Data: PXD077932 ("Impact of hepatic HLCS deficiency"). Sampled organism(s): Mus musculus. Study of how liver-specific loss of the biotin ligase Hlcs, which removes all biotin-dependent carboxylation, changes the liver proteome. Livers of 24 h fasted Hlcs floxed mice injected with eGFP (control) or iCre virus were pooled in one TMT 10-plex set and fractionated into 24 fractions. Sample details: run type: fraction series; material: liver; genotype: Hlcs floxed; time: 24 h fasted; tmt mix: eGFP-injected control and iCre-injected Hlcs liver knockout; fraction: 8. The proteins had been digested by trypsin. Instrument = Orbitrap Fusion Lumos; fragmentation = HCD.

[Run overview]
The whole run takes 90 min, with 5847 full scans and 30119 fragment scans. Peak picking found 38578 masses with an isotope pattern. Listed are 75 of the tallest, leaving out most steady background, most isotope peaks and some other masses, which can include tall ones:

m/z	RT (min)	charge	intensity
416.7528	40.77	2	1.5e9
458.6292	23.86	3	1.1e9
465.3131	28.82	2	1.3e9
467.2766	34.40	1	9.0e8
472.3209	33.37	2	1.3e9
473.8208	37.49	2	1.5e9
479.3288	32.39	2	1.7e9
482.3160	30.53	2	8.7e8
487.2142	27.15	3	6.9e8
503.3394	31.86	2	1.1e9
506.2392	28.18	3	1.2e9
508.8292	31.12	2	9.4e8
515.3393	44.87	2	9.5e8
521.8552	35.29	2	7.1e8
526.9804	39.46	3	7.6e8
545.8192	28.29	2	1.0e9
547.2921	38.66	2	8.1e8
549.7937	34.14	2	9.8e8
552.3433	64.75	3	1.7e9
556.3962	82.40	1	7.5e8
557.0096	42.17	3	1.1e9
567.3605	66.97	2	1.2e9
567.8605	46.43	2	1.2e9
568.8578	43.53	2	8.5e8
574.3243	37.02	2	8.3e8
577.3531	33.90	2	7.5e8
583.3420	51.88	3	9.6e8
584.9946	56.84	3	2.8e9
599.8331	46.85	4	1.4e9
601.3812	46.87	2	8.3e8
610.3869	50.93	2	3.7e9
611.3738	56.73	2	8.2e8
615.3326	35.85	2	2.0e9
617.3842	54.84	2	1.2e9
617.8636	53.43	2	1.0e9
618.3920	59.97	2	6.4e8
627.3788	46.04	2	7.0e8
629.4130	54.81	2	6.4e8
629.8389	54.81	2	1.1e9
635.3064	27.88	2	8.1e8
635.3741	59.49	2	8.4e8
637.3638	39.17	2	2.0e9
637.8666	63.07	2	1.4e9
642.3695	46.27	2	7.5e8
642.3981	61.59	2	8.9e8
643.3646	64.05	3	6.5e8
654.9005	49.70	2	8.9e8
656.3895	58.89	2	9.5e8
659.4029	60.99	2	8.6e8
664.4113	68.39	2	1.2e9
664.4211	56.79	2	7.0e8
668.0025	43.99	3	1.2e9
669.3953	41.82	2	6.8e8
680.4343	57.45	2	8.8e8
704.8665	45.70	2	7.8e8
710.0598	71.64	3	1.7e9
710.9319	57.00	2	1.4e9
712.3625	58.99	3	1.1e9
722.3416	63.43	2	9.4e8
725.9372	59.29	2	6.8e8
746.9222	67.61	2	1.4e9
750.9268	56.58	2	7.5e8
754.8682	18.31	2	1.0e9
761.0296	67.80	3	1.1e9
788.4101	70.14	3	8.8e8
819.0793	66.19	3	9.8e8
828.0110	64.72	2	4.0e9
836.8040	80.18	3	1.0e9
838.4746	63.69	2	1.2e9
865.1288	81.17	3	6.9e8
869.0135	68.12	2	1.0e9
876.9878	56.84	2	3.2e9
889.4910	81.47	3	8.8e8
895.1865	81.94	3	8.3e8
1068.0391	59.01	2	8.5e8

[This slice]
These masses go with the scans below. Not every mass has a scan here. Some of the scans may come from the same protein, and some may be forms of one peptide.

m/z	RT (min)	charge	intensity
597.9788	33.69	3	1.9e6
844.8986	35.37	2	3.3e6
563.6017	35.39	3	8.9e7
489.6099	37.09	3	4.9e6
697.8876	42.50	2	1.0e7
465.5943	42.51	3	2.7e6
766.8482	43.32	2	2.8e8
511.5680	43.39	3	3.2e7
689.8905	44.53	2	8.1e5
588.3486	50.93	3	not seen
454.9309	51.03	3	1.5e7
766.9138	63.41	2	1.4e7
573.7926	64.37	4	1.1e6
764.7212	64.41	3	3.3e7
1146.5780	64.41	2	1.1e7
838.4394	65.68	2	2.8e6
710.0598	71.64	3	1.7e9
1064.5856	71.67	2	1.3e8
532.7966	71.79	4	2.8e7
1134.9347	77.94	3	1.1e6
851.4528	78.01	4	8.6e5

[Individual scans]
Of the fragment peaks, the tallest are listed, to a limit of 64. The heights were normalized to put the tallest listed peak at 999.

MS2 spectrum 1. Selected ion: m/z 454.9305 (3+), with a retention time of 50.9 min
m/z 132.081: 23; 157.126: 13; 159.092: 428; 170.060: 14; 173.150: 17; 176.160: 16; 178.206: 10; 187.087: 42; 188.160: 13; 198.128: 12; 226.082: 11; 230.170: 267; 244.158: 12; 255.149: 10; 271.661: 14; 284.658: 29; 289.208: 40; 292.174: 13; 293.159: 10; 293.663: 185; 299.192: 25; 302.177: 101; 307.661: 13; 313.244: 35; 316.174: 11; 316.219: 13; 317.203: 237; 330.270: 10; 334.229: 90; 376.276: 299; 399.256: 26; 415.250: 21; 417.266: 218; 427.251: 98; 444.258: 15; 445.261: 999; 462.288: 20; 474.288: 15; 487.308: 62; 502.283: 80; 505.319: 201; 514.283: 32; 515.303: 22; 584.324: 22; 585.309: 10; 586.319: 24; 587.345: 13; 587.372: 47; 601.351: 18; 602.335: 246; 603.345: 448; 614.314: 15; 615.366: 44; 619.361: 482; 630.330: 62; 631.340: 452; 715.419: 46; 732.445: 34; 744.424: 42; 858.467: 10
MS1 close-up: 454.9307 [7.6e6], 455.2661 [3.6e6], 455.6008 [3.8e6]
Fragment matches:
| m/z | ion |
|---|---|
| 445.261 | b2+ |
| 619.361 | y3+ |
| 631.340 | b3+ |
| 603.345 | a3+ |
| 159.092 | imm. W |
| 376.276 | y1+ |
| 230.170 | intact tag |
| 602.335 | y3-NH3+ |
| 317.203 | b1+ |
| 417.266 | a2+ |
| 505.319 | y2+ |
| 427.251 | b2-H2O+ |
| 487.308 | y2-H2O+ |
| 715.419 | y4-NH3+ |
| 744.424 | b4+ |
| 289.208 | a1+ |
| 732.445 | y4+ |
| 601.351 | y3-H2O+ |
| 614.314 | b3-NH3+ |
| 244.158 | y2-H2O++ |
| 858.467 | b5+ |
Putative peptide: (+229.16)-SQWLNEK(+229.16) (prob. 0.99)

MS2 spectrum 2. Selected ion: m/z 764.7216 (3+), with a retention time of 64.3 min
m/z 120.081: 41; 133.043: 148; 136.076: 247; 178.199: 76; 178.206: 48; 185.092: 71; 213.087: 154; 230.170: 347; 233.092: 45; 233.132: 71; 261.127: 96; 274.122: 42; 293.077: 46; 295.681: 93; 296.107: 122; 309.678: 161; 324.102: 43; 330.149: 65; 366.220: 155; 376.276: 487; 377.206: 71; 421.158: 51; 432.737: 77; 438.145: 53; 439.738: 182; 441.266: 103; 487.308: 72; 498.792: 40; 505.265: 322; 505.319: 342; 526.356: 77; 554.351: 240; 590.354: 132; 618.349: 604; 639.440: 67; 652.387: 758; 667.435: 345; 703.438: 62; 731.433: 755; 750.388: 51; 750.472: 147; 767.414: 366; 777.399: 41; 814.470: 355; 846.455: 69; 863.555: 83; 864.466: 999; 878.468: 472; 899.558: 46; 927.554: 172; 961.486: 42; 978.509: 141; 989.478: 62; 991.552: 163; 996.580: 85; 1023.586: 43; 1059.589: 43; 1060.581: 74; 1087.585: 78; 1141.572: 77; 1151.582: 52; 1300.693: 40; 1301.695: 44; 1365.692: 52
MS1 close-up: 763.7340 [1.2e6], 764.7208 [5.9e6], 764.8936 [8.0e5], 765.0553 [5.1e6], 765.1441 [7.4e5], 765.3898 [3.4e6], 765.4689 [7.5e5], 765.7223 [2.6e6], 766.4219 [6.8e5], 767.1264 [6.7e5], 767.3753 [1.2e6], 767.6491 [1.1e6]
Fragment matches:
| m/z | ion |
|---|---|
| 864.466 | y5+ |
| 652.387 | y3+ |
| 731.433 | b4+ |
| 618.349 | b3+ |
| 376.276 | y1+ |
| 878.468 | b5+ |
| 767.414 | y4+ |
| 814.470 | b5-CH4SO+ |
| 230.170 | intact tag |
| 667.435 | b4-CH4SO+ |
| 505.319 | y2+ |
| 505.265 | b2+ |
| 136.076 | imm. Y |
| 554.351 | b3-CH4SO+ |
| 927.554 | b6-CH4SO+ |
| 991.552 | b6+ |
| 213.087 | PD internal |
| 133.043 | imm. C(cam) |
| 978.509 | y6+ |
| 590.354 | a3+ |
| 296.107 | C(+57.02)Y-CO internal |
| 441.266 | b2-CH4SO+ |
| 261.127 | IM(+15.99) internal |
| 1087.585 | b7-CH4SO+ |
| 432.737 | y5++ |
| 1141.572 | y7+ |
| 487.308 | y2-H2O+ |
| 185.092 | PD-CO internal |
| 233.132 | IM(+15.99)-CO internal |
| 377.206 | b1+ |
| 846.455 | y5-H2O+ |
| 703.438 | a4+ |
| 438.145 | C(+57.02)YN internal |
| 1151.582 | b7+ |
| 750.388 | y4-NH3+ |
| 421.158 | M(+15.99)LC(+57.02) internal |
| 324.102 | C(+57.02)Y internal |
| 274.122 | LC(+57.02) internal |
| 961.486 | y6-NH3+ |
| 120.081 | imm. F |
Putative peptide: (+229.16)-M(+15.99)QLIM(+15.99)LC(+57.02)YNPDFEK(+229.16) (prob. 0.99)

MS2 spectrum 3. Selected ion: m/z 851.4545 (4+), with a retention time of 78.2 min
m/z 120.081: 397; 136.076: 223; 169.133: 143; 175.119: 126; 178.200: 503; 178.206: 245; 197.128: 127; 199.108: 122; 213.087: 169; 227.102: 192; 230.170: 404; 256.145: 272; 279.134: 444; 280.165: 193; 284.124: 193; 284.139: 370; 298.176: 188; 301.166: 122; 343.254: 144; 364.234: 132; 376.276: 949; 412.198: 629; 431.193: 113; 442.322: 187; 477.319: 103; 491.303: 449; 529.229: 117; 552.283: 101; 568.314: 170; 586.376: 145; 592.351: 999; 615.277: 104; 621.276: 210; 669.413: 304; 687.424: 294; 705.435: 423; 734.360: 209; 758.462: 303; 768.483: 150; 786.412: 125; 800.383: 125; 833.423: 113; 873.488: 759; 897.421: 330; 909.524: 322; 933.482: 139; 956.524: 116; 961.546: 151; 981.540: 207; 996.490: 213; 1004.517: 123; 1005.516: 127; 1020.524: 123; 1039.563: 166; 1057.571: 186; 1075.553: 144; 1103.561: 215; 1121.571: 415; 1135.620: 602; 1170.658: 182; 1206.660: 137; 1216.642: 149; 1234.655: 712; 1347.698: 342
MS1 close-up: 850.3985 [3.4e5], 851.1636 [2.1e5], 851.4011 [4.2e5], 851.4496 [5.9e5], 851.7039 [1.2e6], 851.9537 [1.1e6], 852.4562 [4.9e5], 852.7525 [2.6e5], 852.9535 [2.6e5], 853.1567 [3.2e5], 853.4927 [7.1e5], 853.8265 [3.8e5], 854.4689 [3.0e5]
Fragment matches:
| m/z | ion |
|---|---|
| 592.351 | y3+ |
| 376.276 | y1+ |
| 873.488 | b7+ |
| 1234.655 | b10+ |
| 412.198 | PWQ internal |
| 1135.620 | y8+ |
| 491.303 | y2+ |
| 705.435 | y4+ |
| 1121.571 | b9+ |
| 230.170 | intact tag |
| 120.081 | imm. F |
| 284.139 | PW internal |
| 1347.698 | y10+ |
| 909.524 | y6+ |
| 669.413 | b5-H2O+ |
| 758.462 | b6+ |
| 687.424 | b5+ |
| 256.145 | PW-CO internal |
| 1103.561 | b9-H2O+ |
| 280.165 | PVT-H2O internal |
| 284.124 | PEG internal |
| 227.102 | PE internal |
| 298.176 | PVT internal |
| 442.322 | b2+ |
| 1057.571 | b9-CH4SO+ |
| 1170.658 | b10-CH4SO+ |
| 568.314 | y8++ |
| 213.087 | PD internal |
| 1216.642 | b10-H2O+ |
| 586.376 | b4+ |
| 343.254 | b1+ |
| 169.133 | PV-CO internal |
| 1206.660 | a10+ |
| 197.128 | PV internal |
| 1020.524 | b8+ |
| 199.108 | PE-CO internal |
| 956.524 | b8-CH4SO+ |
| 431.193 | PEGF internal |
Putative peptide: (+229.16)-LVGSTADM(+15.99)TLPWQPVTLPDPEGFLTDK(+229.16) (prob. 0.99)

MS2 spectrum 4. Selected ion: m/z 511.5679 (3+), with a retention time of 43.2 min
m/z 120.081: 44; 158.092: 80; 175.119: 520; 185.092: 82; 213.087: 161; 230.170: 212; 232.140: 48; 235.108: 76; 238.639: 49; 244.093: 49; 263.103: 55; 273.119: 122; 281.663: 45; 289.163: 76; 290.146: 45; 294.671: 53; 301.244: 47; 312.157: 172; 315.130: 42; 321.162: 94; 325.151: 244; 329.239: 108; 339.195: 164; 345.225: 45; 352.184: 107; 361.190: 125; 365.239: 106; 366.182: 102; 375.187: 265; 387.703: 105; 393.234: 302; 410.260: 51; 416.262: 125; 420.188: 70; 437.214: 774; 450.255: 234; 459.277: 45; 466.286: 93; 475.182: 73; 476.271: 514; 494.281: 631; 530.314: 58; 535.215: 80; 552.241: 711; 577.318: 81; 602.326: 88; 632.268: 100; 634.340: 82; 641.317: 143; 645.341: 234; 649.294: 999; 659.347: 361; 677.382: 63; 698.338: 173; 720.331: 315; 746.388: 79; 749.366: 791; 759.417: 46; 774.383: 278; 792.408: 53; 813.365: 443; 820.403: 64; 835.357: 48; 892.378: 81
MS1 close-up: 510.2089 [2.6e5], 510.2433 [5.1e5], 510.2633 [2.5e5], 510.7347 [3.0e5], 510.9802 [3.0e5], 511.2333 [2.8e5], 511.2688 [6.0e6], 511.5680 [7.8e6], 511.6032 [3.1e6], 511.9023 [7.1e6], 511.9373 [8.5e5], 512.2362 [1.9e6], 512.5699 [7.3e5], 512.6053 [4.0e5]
Fragment matches:
| m/z | ion |
|---|---|
| 649.294 | y5+ |
| 749.366 | b5-CH4SO+ |
| 437.214 | y3+ |
| 552.241 | y4+ |
| 494.281 | b2+ |
| 175.119 | y1+ |
| 476.271 | b2-H2O+ |
| 813.365 | b5+ |
| 720.331 | y6+ |
| 393.234 | b1+ |
| 325.151 | y5++ |
| 230.170 | intact tag |
| 698.338 | b4+ |
| 213.087 | PD internal |
| 641.317 | b3+ |
| 273.119 | y2-NH3+ |
| 365.239 | a1+ |
| 632.268 | y5-NH3+ |
| 466.286 | a2+ |
| 185.092 | PD-CO internal |
| 634.340 | b4-CH4SO+ |
| 577.318 | b3-CH4SO+ |
| 892.378 | y8+ |
| 158.092 | y1-NH3+ |
| 535.215 | y4-NH3+ |
| 235.108 | DF-CO internal |
| 475.182 | PDFD internal |
| 420.188 | y3-NH3+ |
| 820.403 | b6-CH4SO+ |
| 263.103 | DF internal |
| 244.093 | GDA internal |
| 835.357 | y7+ |
| 290.146 | y2+ |
| 120.081 | imm. F |
Putative peptide: (+229.16)-YTM(+15.99)GDAPDFDR (prob. 0.99)
Another precursor seems to contribute: (+229.16)-VNSDEVGGEALGR (3+, m/z 511.27): y2+ 232.140, y3+ 345.225, y4+ 416.262, b3+ 530.314, y6+ 602.326, b4+ 645.341, y7+ 659.347, b5+ 774.383

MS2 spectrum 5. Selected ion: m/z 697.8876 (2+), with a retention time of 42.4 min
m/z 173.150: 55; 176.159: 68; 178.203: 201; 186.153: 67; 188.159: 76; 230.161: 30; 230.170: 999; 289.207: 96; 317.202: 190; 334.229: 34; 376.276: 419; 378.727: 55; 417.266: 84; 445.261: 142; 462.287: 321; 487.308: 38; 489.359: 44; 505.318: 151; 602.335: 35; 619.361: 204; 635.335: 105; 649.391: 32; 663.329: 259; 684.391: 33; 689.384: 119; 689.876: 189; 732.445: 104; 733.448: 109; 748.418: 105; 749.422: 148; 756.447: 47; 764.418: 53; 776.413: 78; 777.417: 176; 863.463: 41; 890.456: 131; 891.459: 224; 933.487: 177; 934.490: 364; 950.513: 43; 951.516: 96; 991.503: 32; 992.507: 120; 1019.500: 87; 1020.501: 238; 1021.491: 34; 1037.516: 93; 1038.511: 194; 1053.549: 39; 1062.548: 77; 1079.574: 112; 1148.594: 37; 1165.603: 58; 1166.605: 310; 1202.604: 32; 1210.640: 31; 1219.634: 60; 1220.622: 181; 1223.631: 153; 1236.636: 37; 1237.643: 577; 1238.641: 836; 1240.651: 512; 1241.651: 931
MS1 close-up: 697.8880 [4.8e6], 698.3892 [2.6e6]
Relative to scan 1, this peptide measures about 31.99 Da heavier. Recurring here: scan 1's b1+, b2+, y1+, y2+, y3+ and y4+. Moved by the same mass: scan 1's b3+ to 663.329, b4+ to 776.413, b5+ to 890.456.
Fragment matches:
| m/z | ion |
|---|---|
| 230.170 | intact tag |
| 376.276 | y1+ |
| 663.329 | b3+ |
| 619.361 | y3+ |
| 317.202 | b1+ |
| 933.487 | y5-NH3+ |
| 505.318 | y2+ |
| 445.261 | b2+ |
| 890.456 | b5+ |
| 635.335 | a3+ |
| 748.418 | a4+ |
| 732.445 | y4+ |
| 289.207 | a1+ |
| 1019.500 | b6+ |
| 417.266 | a2+ |
| 776.413 | b4+ |
| 950.513 | y5+ |
| 487.308 | y2-H2O+ |
| 602.335 | y3-NH3+ |
| 991.503 | a6+ |
Putative peptide: (+229.16)-SQW(+31.99)LNEK(+229.16) (prob. 0.90)

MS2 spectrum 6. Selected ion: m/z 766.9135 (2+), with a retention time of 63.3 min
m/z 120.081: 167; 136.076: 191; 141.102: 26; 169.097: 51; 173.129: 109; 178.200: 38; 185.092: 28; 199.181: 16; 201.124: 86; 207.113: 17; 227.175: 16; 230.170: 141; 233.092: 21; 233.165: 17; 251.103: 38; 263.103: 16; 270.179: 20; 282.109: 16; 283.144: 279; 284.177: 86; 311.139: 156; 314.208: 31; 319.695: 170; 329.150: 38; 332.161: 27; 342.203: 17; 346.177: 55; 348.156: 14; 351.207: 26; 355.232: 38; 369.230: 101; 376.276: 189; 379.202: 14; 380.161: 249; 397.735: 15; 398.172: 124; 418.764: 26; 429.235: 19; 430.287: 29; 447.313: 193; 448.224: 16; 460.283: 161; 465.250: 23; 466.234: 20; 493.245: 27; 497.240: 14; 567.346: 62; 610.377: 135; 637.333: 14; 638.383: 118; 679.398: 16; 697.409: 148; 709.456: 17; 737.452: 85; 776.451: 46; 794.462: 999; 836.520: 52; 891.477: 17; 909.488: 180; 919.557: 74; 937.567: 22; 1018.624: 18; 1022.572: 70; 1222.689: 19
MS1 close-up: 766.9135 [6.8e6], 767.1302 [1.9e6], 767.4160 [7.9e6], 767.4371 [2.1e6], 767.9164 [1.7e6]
Fragment matches:
| m/z | ion |
|---|---|
| 794.462 | y5+ |
| 283.144 | a2+ |
| 380.161 | b3-H2O+ |
| 447.313 | y2+ |
| 136.076 | imm. Y |
| 376.276 | y1+ |
| 909.488 | y6+ |
| 120.081 | imm. F |
| 311.139 | b2+ |
| 697.409 | y4+ |
| 230.170 | intact tag |
| 610.377 | y3+ |
| 398.172 | b3+ |
| 173.129 | SL-CO internal |
| 201.124 | SL internal |
| 1022.572 | y7+ |
| 776.451 | y5-H2O+ |
| 251.103 | YS internal |
| 314.208 | SLL internal |
| 430.287 | y2-NH3+ |
| 185.092 | PS internal |
| 493.245 | b4-H2O+ |
| 233.092 | YS-H2O internal |
| 429.235 | SLLD internal |
| 1222.689 | y9+ |
| 891.477 | y6-H2O+ |
| 342.203 | LLD internal |
| 679.398 | y4-H2O+ |
| 199.181 | LL-CO internal |
| 227.175 | LL internal |
| 397.735 | y5++ |
| 348.156 | PSY internal |
Putative peptide: FYSLLDPSYAK(+229.16) (prob. 0.99)

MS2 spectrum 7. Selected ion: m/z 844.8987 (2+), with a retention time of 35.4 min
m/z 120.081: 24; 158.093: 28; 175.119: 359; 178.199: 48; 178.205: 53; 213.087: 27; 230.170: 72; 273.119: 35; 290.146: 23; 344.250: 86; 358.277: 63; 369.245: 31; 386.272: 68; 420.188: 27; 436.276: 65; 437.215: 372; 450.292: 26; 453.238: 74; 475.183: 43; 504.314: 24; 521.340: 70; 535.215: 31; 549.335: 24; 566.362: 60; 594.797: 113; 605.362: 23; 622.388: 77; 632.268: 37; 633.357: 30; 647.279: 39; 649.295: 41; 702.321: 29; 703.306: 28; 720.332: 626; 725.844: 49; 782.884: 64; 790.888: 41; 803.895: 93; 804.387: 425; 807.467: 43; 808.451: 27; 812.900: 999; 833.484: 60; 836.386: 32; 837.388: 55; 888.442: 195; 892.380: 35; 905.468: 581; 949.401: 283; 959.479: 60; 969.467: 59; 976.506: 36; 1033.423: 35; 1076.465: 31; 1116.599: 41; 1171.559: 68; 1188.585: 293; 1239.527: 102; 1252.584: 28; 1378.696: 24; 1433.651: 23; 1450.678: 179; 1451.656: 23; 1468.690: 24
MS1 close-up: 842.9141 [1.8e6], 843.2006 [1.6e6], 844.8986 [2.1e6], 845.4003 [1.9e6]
Against scan 4, this peptide measures about 156.10 Da heavier. Recurring here: that scan's y1+, y2+, y3+, y5+, y6+ and y8+. Shifted by that mass: scan 4's b1+ to 549.335 (b2+ here), b5+ to 969.467 (b6+ here).
Fragment matches:
| m/z | ion |
|---|---|
| 812.900 | p-CH4SO++ |
| 720.332 | y6+ |
| 905.468 | b6-CH4SO+ |
| 437.215 | y3+ |
| 175.119 | y1+ |
| 1188.585 | b9-CH4SO+ |
| 1450.678 | b11-CH4SO+ |
| 1239.527 | y11-CH4SO+ |
| 622.388 | a3+ |
| 230.170 | intact tag |
| 521.340 | a2+ |
| 386.272 | b1+ |
| 358.277 | a1+ |
| 969.467 | b6+ |
| 475.183 | PDFD internal |
| 649.295 | y5+ |
| 632.268 | y5-NH3+ |
| 976.506 | b7-CH4SO+ |
| 273.119 | y2-NH3+ |
| 892.380 | y8+ |
| 836.386 | p-NH3++ |
| 1076.465 | y10-CH4SO+ |
| 535.215 | y4-NH3+ |
| 633.357 | b3-NH3+ |
| 702.321 | y6-H2O+ |
| 158.093 | y1-NH3+ |
| 703.306 | y6-NH3+ |
| 1252.584 | b9+ |
| 420.188 | y3-NH3+ |
| 120.081 | imm. F |
| 549.335 | b2+ |
| 290.146 | y2+ |
Putative peptide: (+229.16)-RYTM(+15.99)GDAPDFDR (prob. 0.99)

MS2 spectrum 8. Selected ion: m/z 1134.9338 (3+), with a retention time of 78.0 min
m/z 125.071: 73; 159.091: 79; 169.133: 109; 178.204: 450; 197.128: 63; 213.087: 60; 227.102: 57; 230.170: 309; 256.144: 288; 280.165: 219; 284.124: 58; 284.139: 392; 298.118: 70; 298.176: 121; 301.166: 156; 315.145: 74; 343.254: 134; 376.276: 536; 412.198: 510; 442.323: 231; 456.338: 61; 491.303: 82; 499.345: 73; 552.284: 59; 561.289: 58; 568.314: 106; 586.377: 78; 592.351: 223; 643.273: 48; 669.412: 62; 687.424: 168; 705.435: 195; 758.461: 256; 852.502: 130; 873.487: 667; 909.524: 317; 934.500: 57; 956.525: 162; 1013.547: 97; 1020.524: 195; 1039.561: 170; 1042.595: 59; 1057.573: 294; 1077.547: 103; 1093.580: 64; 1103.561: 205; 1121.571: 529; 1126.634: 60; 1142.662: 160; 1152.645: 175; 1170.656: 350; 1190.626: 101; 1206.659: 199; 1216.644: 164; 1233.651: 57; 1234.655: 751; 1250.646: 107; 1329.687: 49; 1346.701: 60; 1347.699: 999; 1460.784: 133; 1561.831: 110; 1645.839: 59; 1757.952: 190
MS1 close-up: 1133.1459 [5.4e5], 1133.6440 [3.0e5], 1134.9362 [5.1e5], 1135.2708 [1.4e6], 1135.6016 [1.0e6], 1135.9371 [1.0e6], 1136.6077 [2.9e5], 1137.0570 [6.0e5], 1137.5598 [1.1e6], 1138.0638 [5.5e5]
The same neutral mass as scan 3, in a different charge state and at about the same time. Shared peaks include scan 3's b10+, y1+, y2+, y3+, y4+, y6+, y8++ and y10+.
Fragment matches:
| m/z | ion |
|---|---|
| 1347.699 | y10+ |
| 1234.655 | b10+ |
| 873.487 | b7+ |
| 376.276 | y1+ |
| 1121.571 | b9+ |
| 412.198 | PWQ internal |
| 284.139 | PW internal |
| 1170.656 | b10-CH4SO+ |
| 909.524 | y6+ |
| 230.170 | intact tag |
| 1057.573 | b9-CH4SO+ |
| 256.144 | PW-CO internal |
| 758.461 | b6+ |
| 442.323 | b2+ |
| 592.351 | y3+ |
| 280.165 | PVT-H2O internal |
| 1103.561 | b9-H2O+ |
| 1206.659 | a10+ |
| 705.435 | y4+ |
| 1020.524 | b8+ |
| 1757.952 | y14+ |
| 687.424 | b5+ |
| 1216.644 | b10-H2O+ |
| 956.525 | b8-CH4SO+ |
| 343.254 | b1+ |
| 1460.784 | y11+ |
| 852.502 | y5+ |
| 298.176 | PVT internal |
| 1561.831 | y12+ |
| 169.133 | PV-CO internal |
| 1250.646 | y9+ |
| 568.314 | y8++ |
| 491.303 | y2+ |
| 159.091 | imm. W |
| 586.377 | b4+ |
| 315.145 | WQ internal |
| 499.345 | b3+ |
| 1093.580 | a9+ |
| 197.128 | PV internal |
| 669.412 | b5-H2O+ |
| 213.087 | PD internal |
| 1645.839 | b13+ |
| 284.124 | PEG internal |
| 227.102 | PE internal |
| 934.500 | y15-H2O++ |
| 1329.687 | y10-H2O+ |
| 643.273 | PDPEGF internal |
Putative peptide: (+229.16)-LVGSTADM(+15.99)TLPWQPVTLPDPEGFLTDK(+229.16) (prob. 0.99)

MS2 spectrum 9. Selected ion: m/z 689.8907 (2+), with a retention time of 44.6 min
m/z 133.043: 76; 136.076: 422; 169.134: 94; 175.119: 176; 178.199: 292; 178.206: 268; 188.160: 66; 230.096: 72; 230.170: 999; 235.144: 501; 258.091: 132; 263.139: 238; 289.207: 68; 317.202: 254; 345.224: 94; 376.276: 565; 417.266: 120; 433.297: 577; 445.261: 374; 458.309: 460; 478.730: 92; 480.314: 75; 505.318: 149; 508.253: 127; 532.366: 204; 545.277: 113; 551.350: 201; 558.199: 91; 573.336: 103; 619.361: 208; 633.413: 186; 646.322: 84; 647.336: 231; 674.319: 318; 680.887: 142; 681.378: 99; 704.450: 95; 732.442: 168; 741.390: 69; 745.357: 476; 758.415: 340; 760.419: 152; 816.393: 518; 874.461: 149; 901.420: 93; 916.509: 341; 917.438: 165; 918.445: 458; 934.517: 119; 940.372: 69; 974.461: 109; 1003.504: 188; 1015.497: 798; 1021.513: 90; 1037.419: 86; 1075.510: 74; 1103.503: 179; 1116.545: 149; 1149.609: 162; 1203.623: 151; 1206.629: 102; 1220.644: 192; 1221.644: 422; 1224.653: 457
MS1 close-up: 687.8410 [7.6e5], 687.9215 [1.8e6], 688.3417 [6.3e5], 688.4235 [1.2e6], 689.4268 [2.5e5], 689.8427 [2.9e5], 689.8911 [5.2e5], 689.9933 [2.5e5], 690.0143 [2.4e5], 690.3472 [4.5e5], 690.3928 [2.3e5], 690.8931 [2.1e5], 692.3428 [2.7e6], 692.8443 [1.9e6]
Compared with scan 1, this peptide measures about 16.00 Da heavier. The peaks in common include scan 1's b1+, b2+, y1+, y2+, y3+ and y4+. Moved by the same mass: that scan's b3+ to 647.336, b4+ to 760.419, b5+ to 874.461.
Fragment matches:
| m/z | ion |
|---|---|
| 230.170 | intact tag |
| 376.276 | y1+ |
| 445.261 | b2+ |
| 916.509 | y5-H2O+ |
| 317.202 | b1+ |
| 647.336 | b3+ |
| 619.361 | y3+ |
| 1003.504 | b6+ |
| 732.442 | y4+ |
| 760.419 | b4+ |
| 874.461 | b5+ |
| 505.318 | y2+ |
| 680.887 | p-H2O++ |
| 417.266 | a2+ |
| 934.517 | y5+ |
| 681.378 | p-NH3++ |
| 289.207 | a1+ |
Putative peptide: (+229.16)-SQW(+15.99)LNEK(+229.16) (prob. 0.90)

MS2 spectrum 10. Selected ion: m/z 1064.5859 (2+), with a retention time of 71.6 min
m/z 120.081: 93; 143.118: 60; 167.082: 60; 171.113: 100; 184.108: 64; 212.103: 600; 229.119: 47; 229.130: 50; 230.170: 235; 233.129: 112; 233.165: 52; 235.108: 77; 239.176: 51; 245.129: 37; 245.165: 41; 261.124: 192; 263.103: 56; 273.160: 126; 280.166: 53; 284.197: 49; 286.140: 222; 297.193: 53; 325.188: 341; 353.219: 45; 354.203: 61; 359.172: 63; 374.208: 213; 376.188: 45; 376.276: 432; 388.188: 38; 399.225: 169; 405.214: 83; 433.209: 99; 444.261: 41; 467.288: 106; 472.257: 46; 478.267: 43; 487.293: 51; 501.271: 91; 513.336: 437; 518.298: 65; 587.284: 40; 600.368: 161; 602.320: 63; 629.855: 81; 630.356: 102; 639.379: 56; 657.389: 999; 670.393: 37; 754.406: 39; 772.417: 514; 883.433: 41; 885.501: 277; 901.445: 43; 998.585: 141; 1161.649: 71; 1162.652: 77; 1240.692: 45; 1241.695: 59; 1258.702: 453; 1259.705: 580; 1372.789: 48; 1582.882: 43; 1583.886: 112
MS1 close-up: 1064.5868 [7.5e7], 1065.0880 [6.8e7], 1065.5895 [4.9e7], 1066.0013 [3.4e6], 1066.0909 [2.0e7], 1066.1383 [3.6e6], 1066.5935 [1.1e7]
Fragment matches:
| m/z | ion |
|---|---|
| 657.389 | y4+ |
| 212.103 | PN internal |
| 1259.705 | y9+ isotope |
| 772.417 | y5+ |
| 1258.702 | y9+ |
| 513.336 | y2+ |
| 376.276 | y1+ |
| 325.188 | PNL internal |
| 885.501 | y6+ |
| 230.170 | intact tag |
| 286.140 | GLD internal |
| 374.208 | LPY internal |
| 261.124 | PY internal |
| 399.225 | b4+ |
| 600.368 | y3+ |
| 998.585 | y7+ |
| 233.129 | PY-CO internal |
| 630.356 | y9++ isotope |
| 171.113 | b2+ |
| 433.209 | GLDF internal |
| 120.081 | imm. F |
| 629.855 | y9++ |
| 1162.652 | y8+ isotope |
| 235.108 | DF-CO internal |
| 1161.649 | y8+ |
| 184.108 | PN-CO internal |
| 359.172 | FPN internal |
| 602.320 | PYLID internal |
| 143.118 | a2+ |
| 1241.695 | y9-H2O+ isotope |
| 263.103 | DF internal |
| 639.379 | y4-H2O+ |
| 487.293 | LPYL internal |
| 284.197 | b3+ |
| 229.119 | LD internal |
| 472.257 | FPNL internal |
| 376.188 | LDF internal |
| 1240.692 | y9-H2O+ |
| 1582.882 | y12+ |
| 754.406 | y5-H2O+ |
| 245.129 | FP internal |
Putative peptide: LGLDFPNLPYLIDGSHK(+229.16) (prob. 0.99)

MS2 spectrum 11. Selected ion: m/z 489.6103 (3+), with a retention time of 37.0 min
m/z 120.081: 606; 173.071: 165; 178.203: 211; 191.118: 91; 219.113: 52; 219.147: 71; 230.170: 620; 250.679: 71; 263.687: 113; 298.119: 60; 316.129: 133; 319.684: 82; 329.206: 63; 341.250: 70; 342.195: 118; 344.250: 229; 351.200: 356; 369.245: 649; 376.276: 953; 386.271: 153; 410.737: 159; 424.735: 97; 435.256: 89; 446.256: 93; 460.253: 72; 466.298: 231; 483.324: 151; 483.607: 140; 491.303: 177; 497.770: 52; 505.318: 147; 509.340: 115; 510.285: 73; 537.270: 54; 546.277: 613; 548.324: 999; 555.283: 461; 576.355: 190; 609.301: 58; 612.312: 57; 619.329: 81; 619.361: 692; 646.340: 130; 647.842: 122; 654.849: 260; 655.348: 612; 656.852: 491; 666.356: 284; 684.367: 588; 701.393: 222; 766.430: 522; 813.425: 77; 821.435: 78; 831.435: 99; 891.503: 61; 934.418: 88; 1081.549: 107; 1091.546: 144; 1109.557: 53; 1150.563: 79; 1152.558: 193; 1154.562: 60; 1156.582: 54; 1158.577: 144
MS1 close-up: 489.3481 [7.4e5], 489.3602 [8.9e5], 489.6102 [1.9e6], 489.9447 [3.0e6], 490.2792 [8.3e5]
Fragment matches:
| m/z | ion |
|---|---|
| 548.324 | y3+ |
| 376.276 | y1+ |
| 619.361 | y4+ |
| 230.170 | intact tag |
| 546.277 | b7++ |
| 120.081 | imm. F |
| 684.367 | b3-NH3+ |
| 766.430 | y5+ |
| 351.200 | b3++ |
| 466.298 | b2-NH3+ |
| 701.393 | b3+ |
| 491.303 | y2+ |
| 386.271 | b1+ |
| 483.324 | b2+ |
| 1091.546 | b7+ |
| 483.607 | p-H2O+++ |
| 316.129 | PW(+31.99) internal |
| 342.195 | b3-H2O++ |
| 1081.549 | y7+ |
| 831.435 | b4-NH3+ |
| 424.735 | b4++ |
| 191.118 | FA-CO internal |
| 460.253 | b5++ |
| 537.270 | b7-H2O++ |
| 219.113 | FA internal |
Putative peptide: (+229.16)-RPW(+31.99)FAGDK(+229.16) (prob. 0.90)

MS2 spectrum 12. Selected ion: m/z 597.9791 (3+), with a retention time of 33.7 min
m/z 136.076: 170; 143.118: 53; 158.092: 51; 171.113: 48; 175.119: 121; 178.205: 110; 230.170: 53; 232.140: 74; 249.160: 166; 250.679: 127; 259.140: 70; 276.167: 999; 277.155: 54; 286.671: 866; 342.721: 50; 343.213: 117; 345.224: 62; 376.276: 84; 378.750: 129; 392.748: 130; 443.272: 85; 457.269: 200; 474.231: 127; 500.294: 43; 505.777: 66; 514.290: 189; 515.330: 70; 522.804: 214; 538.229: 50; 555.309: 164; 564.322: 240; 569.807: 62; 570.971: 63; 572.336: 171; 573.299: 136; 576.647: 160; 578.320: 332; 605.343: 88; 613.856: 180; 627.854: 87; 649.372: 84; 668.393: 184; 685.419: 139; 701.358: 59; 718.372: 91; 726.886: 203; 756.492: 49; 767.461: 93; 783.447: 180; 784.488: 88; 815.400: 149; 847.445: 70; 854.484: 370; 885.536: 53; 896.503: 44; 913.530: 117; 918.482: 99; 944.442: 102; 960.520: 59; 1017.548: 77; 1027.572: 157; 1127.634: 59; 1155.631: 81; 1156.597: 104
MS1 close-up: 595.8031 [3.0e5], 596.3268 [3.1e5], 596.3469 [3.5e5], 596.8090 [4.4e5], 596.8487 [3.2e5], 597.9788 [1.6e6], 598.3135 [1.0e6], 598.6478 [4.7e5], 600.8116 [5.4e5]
Fragment matches:
| m/z | ion |
|---|---|
| 276.167 | y2+ |
| 286.671 | b3++ |
| 578.320 | b8++ |
| 457.269 | b6++ |
| 514.290 | b7++ |
| 668.393 | b4-NH3+ |
| 572.336 | b3+ |
| 555.309 | b3-NH3+ |
| 576.647 | p-CH4SO+++ |
| 1027.572 | b7+ |
| 815.400 | y7-CH4SO+ |
| 685.419 | b4+ |
| 573.299 | y5-CH4SO+ |
| 392.748 | b5++ |
| 474.231 | y4-CH4SO+ |
| 175.119 | y1+ |
| 913.530 | b6+ |
| 343.213 | b4++ |
| 1156.597 | y10-CH4SO+ |
| 944.442 | y8-CH4SO+ |
| 767.461 | b5-NH3+ |
| 784.488 | b5+ |
| 627.854 | b9++ |
| 1155.631 | b8+ |
| 259.140 | y2-NH3+ |
| 505.777 | b7-NH3++ |
| 569.807 | b8-NH3++ |
| 701.358 | y6-CH4SO+ |
| 1127.634 | a8+ |
| 230.170 | intact tag |
| 885.536 | a6+ |
| 158.092 | y1-NH3+ |
| 538.229 | y4+ |
| 756.492 | a5+ |
| 896.503 | b6-NH3+ |
Putative peptide: (+229.16)-RADIVENQVM(+15.99)DTR (prob. 0.99)

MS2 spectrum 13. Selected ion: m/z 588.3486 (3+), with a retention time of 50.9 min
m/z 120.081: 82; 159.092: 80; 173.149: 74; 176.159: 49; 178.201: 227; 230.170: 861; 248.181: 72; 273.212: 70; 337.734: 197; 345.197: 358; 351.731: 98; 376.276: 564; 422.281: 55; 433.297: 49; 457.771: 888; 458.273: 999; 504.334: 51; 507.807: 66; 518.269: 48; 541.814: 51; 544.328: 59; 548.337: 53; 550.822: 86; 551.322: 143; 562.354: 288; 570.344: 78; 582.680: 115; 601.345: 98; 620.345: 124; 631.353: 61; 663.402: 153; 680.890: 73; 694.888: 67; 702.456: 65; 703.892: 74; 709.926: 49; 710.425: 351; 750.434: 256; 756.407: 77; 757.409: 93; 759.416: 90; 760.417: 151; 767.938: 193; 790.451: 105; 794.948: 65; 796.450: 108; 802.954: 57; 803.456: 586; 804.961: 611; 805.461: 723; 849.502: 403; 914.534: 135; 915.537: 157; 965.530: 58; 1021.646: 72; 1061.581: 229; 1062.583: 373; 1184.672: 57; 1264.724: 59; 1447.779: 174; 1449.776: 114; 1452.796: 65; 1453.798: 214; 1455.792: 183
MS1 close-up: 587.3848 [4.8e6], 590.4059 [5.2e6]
Fragment matches:
| m/z | ion |
|---|---|
| 458.273 | b4++ isotope |
| 457.771 | b4++ |
| 230.170 | intact tag |
| 376.276 | y1+ |
| 849.502 | y5+ |
| 345.197 | b1+ |
| 562.354 | y2+ |
| 750.434 | y4+ |
| 1061.581 | y7+ |
| 915.537 | b4+ isotope |
| 663.402 | y3+ |
| 914.534 | b4+ |
| 601.345 | b7++ |
| 351.731 | b2++ |
| 550.822 | b6++ |
| 159.092 | imm. W |
| 570.344 | K(+229.16)PD internal |
| 702.456 | b2+ |
| 541.814 | b6-H2O++ |
| 709.926 | y8++ |
Putative peptide: (+229.16)-DK(+229.16)PDVSTWK(+229.16) (prob. 0.99)

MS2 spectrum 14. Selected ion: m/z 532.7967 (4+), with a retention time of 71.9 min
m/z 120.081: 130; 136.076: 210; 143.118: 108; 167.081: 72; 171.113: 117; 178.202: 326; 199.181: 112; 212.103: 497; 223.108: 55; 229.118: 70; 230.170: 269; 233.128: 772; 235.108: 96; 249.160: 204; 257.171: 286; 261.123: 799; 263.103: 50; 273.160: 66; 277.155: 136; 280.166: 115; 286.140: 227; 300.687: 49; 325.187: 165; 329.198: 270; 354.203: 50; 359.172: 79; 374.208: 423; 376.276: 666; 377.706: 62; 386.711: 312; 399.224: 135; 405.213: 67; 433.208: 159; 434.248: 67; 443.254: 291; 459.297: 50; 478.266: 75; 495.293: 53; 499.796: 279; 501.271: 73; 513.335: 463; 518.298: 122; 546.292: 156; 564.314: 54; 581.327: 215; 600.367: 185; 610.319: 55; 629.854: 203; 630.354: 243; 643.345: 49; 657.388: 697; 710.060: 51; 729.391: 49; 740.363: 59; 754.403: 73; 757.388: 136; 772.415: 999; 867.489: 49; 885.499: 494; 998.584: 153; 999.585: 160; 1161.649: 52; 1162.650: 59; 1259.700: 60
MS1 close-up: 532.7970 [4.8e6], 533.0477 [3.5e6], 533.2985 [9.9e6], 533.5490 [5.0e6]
Same neutral mass as scan 10, at another charge and at about the same time. Shared peaks include that scan's y2+, y3+, y4+, y5+, y6+, y7+, y8+ and y9++.
Fragment matches:
| m/z | ion |
|---|---|
| 772.415 | y5+ |
| 261.123 | PY internal |
| 233.128 | PY-CO internal |
| 657.388 | y4+ |
| 376.276 | y1+ |
| 212.103 | PN internal |
| 885.499 | y6+ |
| 513.335 | y2+ |
| 374.208 | LPY internal |
| 386.711 | y5++ |
| 443.254 | y6++ |
| 257.171 | y2++ |
| 499.796 | y7++ |
| 329.198 | y4++ |
| 230.170 | intact tag |
| 630.354 | y9++ isotope |
| 286.140 | GLD internal |
| 581.327 | y8++ |
| 136.076 | imm. Y |
| 249.160 | YL-CO internal |
| 629.854 | y9++ |
| 600.367 | y3+ |
| 325.187 | PNL internal |
| 999.585 | y7+ isotope |
| 433.208 | GLDF internal |
| 546.292 | b5+ |
| 998.584 | y7+ |
| 277.155 | YL internal |
| 757.388 | b7+ |
| 399.224 | b4+ |
| 120.081 | imm. F |
| 518.298 | a5+ |
| 171.113 | b2+ |
| 143.118 | a2+ |
| 235.108 | DF-CO internal |
| 359.172 | FPN internal |
| 754.403 | y5-H2O+ |
| 229.118 | LD internal |
| 434.248 | y6-H2O++ |
| 377.706 | y5-H2O++ |
| 740.363 | b7-NH3+ |
| 1162.650 | y8+ isotope |
| 1161.649 | y8+ |
| 710.060 | p+++ |
| 263.103 | DF internal |
| 867.489 | y6-H2O+ |
| 729.391 | a7+ |
| 300.687 | y3++ |
| 643.345 | b6+ |
Putative peptide: LGLDFPNLPYLIDGSHK(+229.16) (prob. 0.99)

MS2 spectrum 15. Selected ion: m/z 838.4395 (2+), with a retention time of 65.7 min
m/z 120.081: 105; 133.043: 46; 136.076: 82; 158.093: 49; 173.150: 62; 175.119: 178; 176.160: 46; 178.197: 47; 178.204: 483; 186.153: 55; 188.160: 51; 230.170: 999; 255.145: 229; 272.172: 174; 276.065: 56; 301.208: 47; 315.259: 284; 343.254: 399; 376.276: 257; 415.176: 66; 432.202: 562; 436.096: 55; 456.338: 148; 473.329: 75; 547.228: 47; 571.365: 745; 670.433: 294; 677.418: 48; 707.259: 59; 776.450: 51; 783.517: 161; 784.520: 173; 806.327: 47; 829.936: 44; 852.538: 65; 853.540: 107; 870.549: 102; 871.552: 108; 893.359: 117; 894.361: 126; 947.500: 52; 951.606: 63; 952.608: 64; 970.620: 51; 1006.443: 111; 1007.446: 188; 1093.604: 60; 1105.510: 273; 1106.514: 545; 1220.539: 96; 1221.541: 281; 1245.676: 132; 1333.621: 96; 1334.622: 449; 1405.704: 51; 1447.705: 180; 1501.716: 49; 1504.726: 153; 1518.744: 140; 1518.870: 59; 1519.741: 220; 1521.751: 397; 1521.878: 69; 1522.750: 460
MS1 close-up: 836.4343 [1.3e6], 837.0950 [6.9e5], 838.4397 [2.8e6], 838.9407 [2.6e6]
Fragment matches:
| m/z | ion |
|---|---|
| 230.170 | intact tag |
| 571.365 | b3+ |
| 432.202 | y3+ |
| 343.254 | b1+ |
| 670.433 | b4+ |
| 315.259 | a1+ |
| 1105.510 | y9+ |
| 255.145 | y2-NH3+ |
| 175.119 | y1+ |
| 272.172 | y2+ |
| 783.517 | b5+ |
| 456.338 | b2+ |
| 894.361 | y7+ isotope |
| 893.359 | y7+ |
| 1006.443 | y8+ |
| 871.552 | b6+ isotope |
| 870.549 | b6+ |
| 1333.621 | y11+ |
| 1220.539 | y10+ |
| 415.176 | y3-NH3+ |
| 852.538 | b6-H2O+ |
| 952.608 | b7-H2O+ isotope |
| 951.606 | b7-H2O+ |
| 707.259 | y5+ |
| 436.096 | C(+57.02)DC(+57.02) internal |
| 158.093 | y1-NH3+ |
| 806.327 | y6+ |
| 547.228 | y4+ |
| 133.043 | imm. C(cam) |
Putative peptide: (+229.16)-LLDVISVC(+57.02)DC(+57.02)PR (prob. 0.99)

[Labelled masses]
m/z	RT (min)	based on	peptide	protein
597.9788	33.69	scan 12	(+229.16)-RADIVENQVM(+15.99)DTR	Gstm1
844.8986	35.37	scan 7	(+229.16)-RYTM(+15.99)GDAPDFDR	Gstm1
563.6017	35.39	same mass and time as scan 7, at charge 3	(+229.16)-RYTM(+15.99)GDAPDFDR	Gstm1
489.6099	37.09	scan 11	(+229.16)-RPW(+31.99)FAGDK(+229.16)	Gstm1 (or a close relative)
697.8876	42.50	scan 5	(+229.16)-SQW(+31.99)LNEK(+229.16)	Gstm1 (or a close relative)
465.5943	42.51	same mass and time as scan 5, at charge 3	(+229.16)-SQW(+31.99)LNEK(+229.16)	Gstm1 (or a close relative)
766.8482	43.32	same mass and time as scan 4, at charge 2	(+229.16)-YTM(+15.99)GDAPDFDR	Gstm1
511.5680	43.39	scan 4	(+229.16)-YTM(+15.99)GDAPDFDR	Gstm1
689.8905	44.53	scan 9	(+229.16)-SQW(+15.99)LNEK(+229.16)	Gstm1 (or a close relative)
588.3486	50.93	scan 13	(+229.16)-DK(+229.16)PDVSTWK(+229.16)	Irf3
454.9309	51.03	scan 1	(+229.16)-SQWLNEK(+229.16)	Gstm1 (or a close relative)
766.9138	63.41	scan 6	FYSLLDPSYAK(+229.16)	Stt3a
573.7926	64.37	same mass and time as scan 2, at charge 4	(+229.16)-M(+15.99)QLIM(+15.99)LC(+57.02)YNPDFEK(+229.16)	Gstm1
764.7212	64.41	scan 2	(+229.16)-M(+15.99)QLIM(+15.99)LC(+57.02)YNPDFEK(+229.16)	Gstm1
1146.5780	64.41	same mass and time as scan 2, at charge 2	(+229.16)-M(+15.99)QLIM(+15.99)LC(+57.02)YNPDFEK(+229.16)	Gstm1
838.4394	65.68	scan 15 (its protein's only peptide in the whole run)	(+229.16)-LLDVISVC(+57.02)DC(+57.02)PR	Hpn (rests on one peptide)
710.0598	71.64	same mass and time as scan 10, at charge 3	LGLDFPNLPYLIDGSHK(+229.16)	Gstm1 (or a close relative)
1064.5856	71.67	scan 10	LGLDFPNLPYLIDGSHK(+229.16)	Gstm1 (or a close relative)
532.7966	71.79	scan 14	LGLDFPNLPYLIDGSHK(+229.16)	Gstm1 (or a close relative)
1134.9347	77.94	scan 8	(+229.16)-LVGSTADM(+15.99)TLPWQPVTLPDPEGFLTDK(+229.16)	Irf3
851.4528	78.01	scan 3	(+229.16)-LVGSTADM(+15.99)TLPWQPVTLPDPEGFLTDK(+229.16)	Irf3

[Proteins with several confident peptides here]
- Scans 1, 2, 4, 5, 7, 9, 10, 11, 12 and 14: 7 peptides of Glutathione S-transferase Mu 1 (Gstm1, P10649). These scans cover residues 32-50, 53-69, 96-122 and 145-152 of its 218 residues. 3 of the peptides could also come from a close relative.
- Scans 3, 8 and 13: 2 peptides of Interferon regulatory factor 3 (Irf3, P70671). These scans cover residues 69-77 and 222-248 of its 419 residues.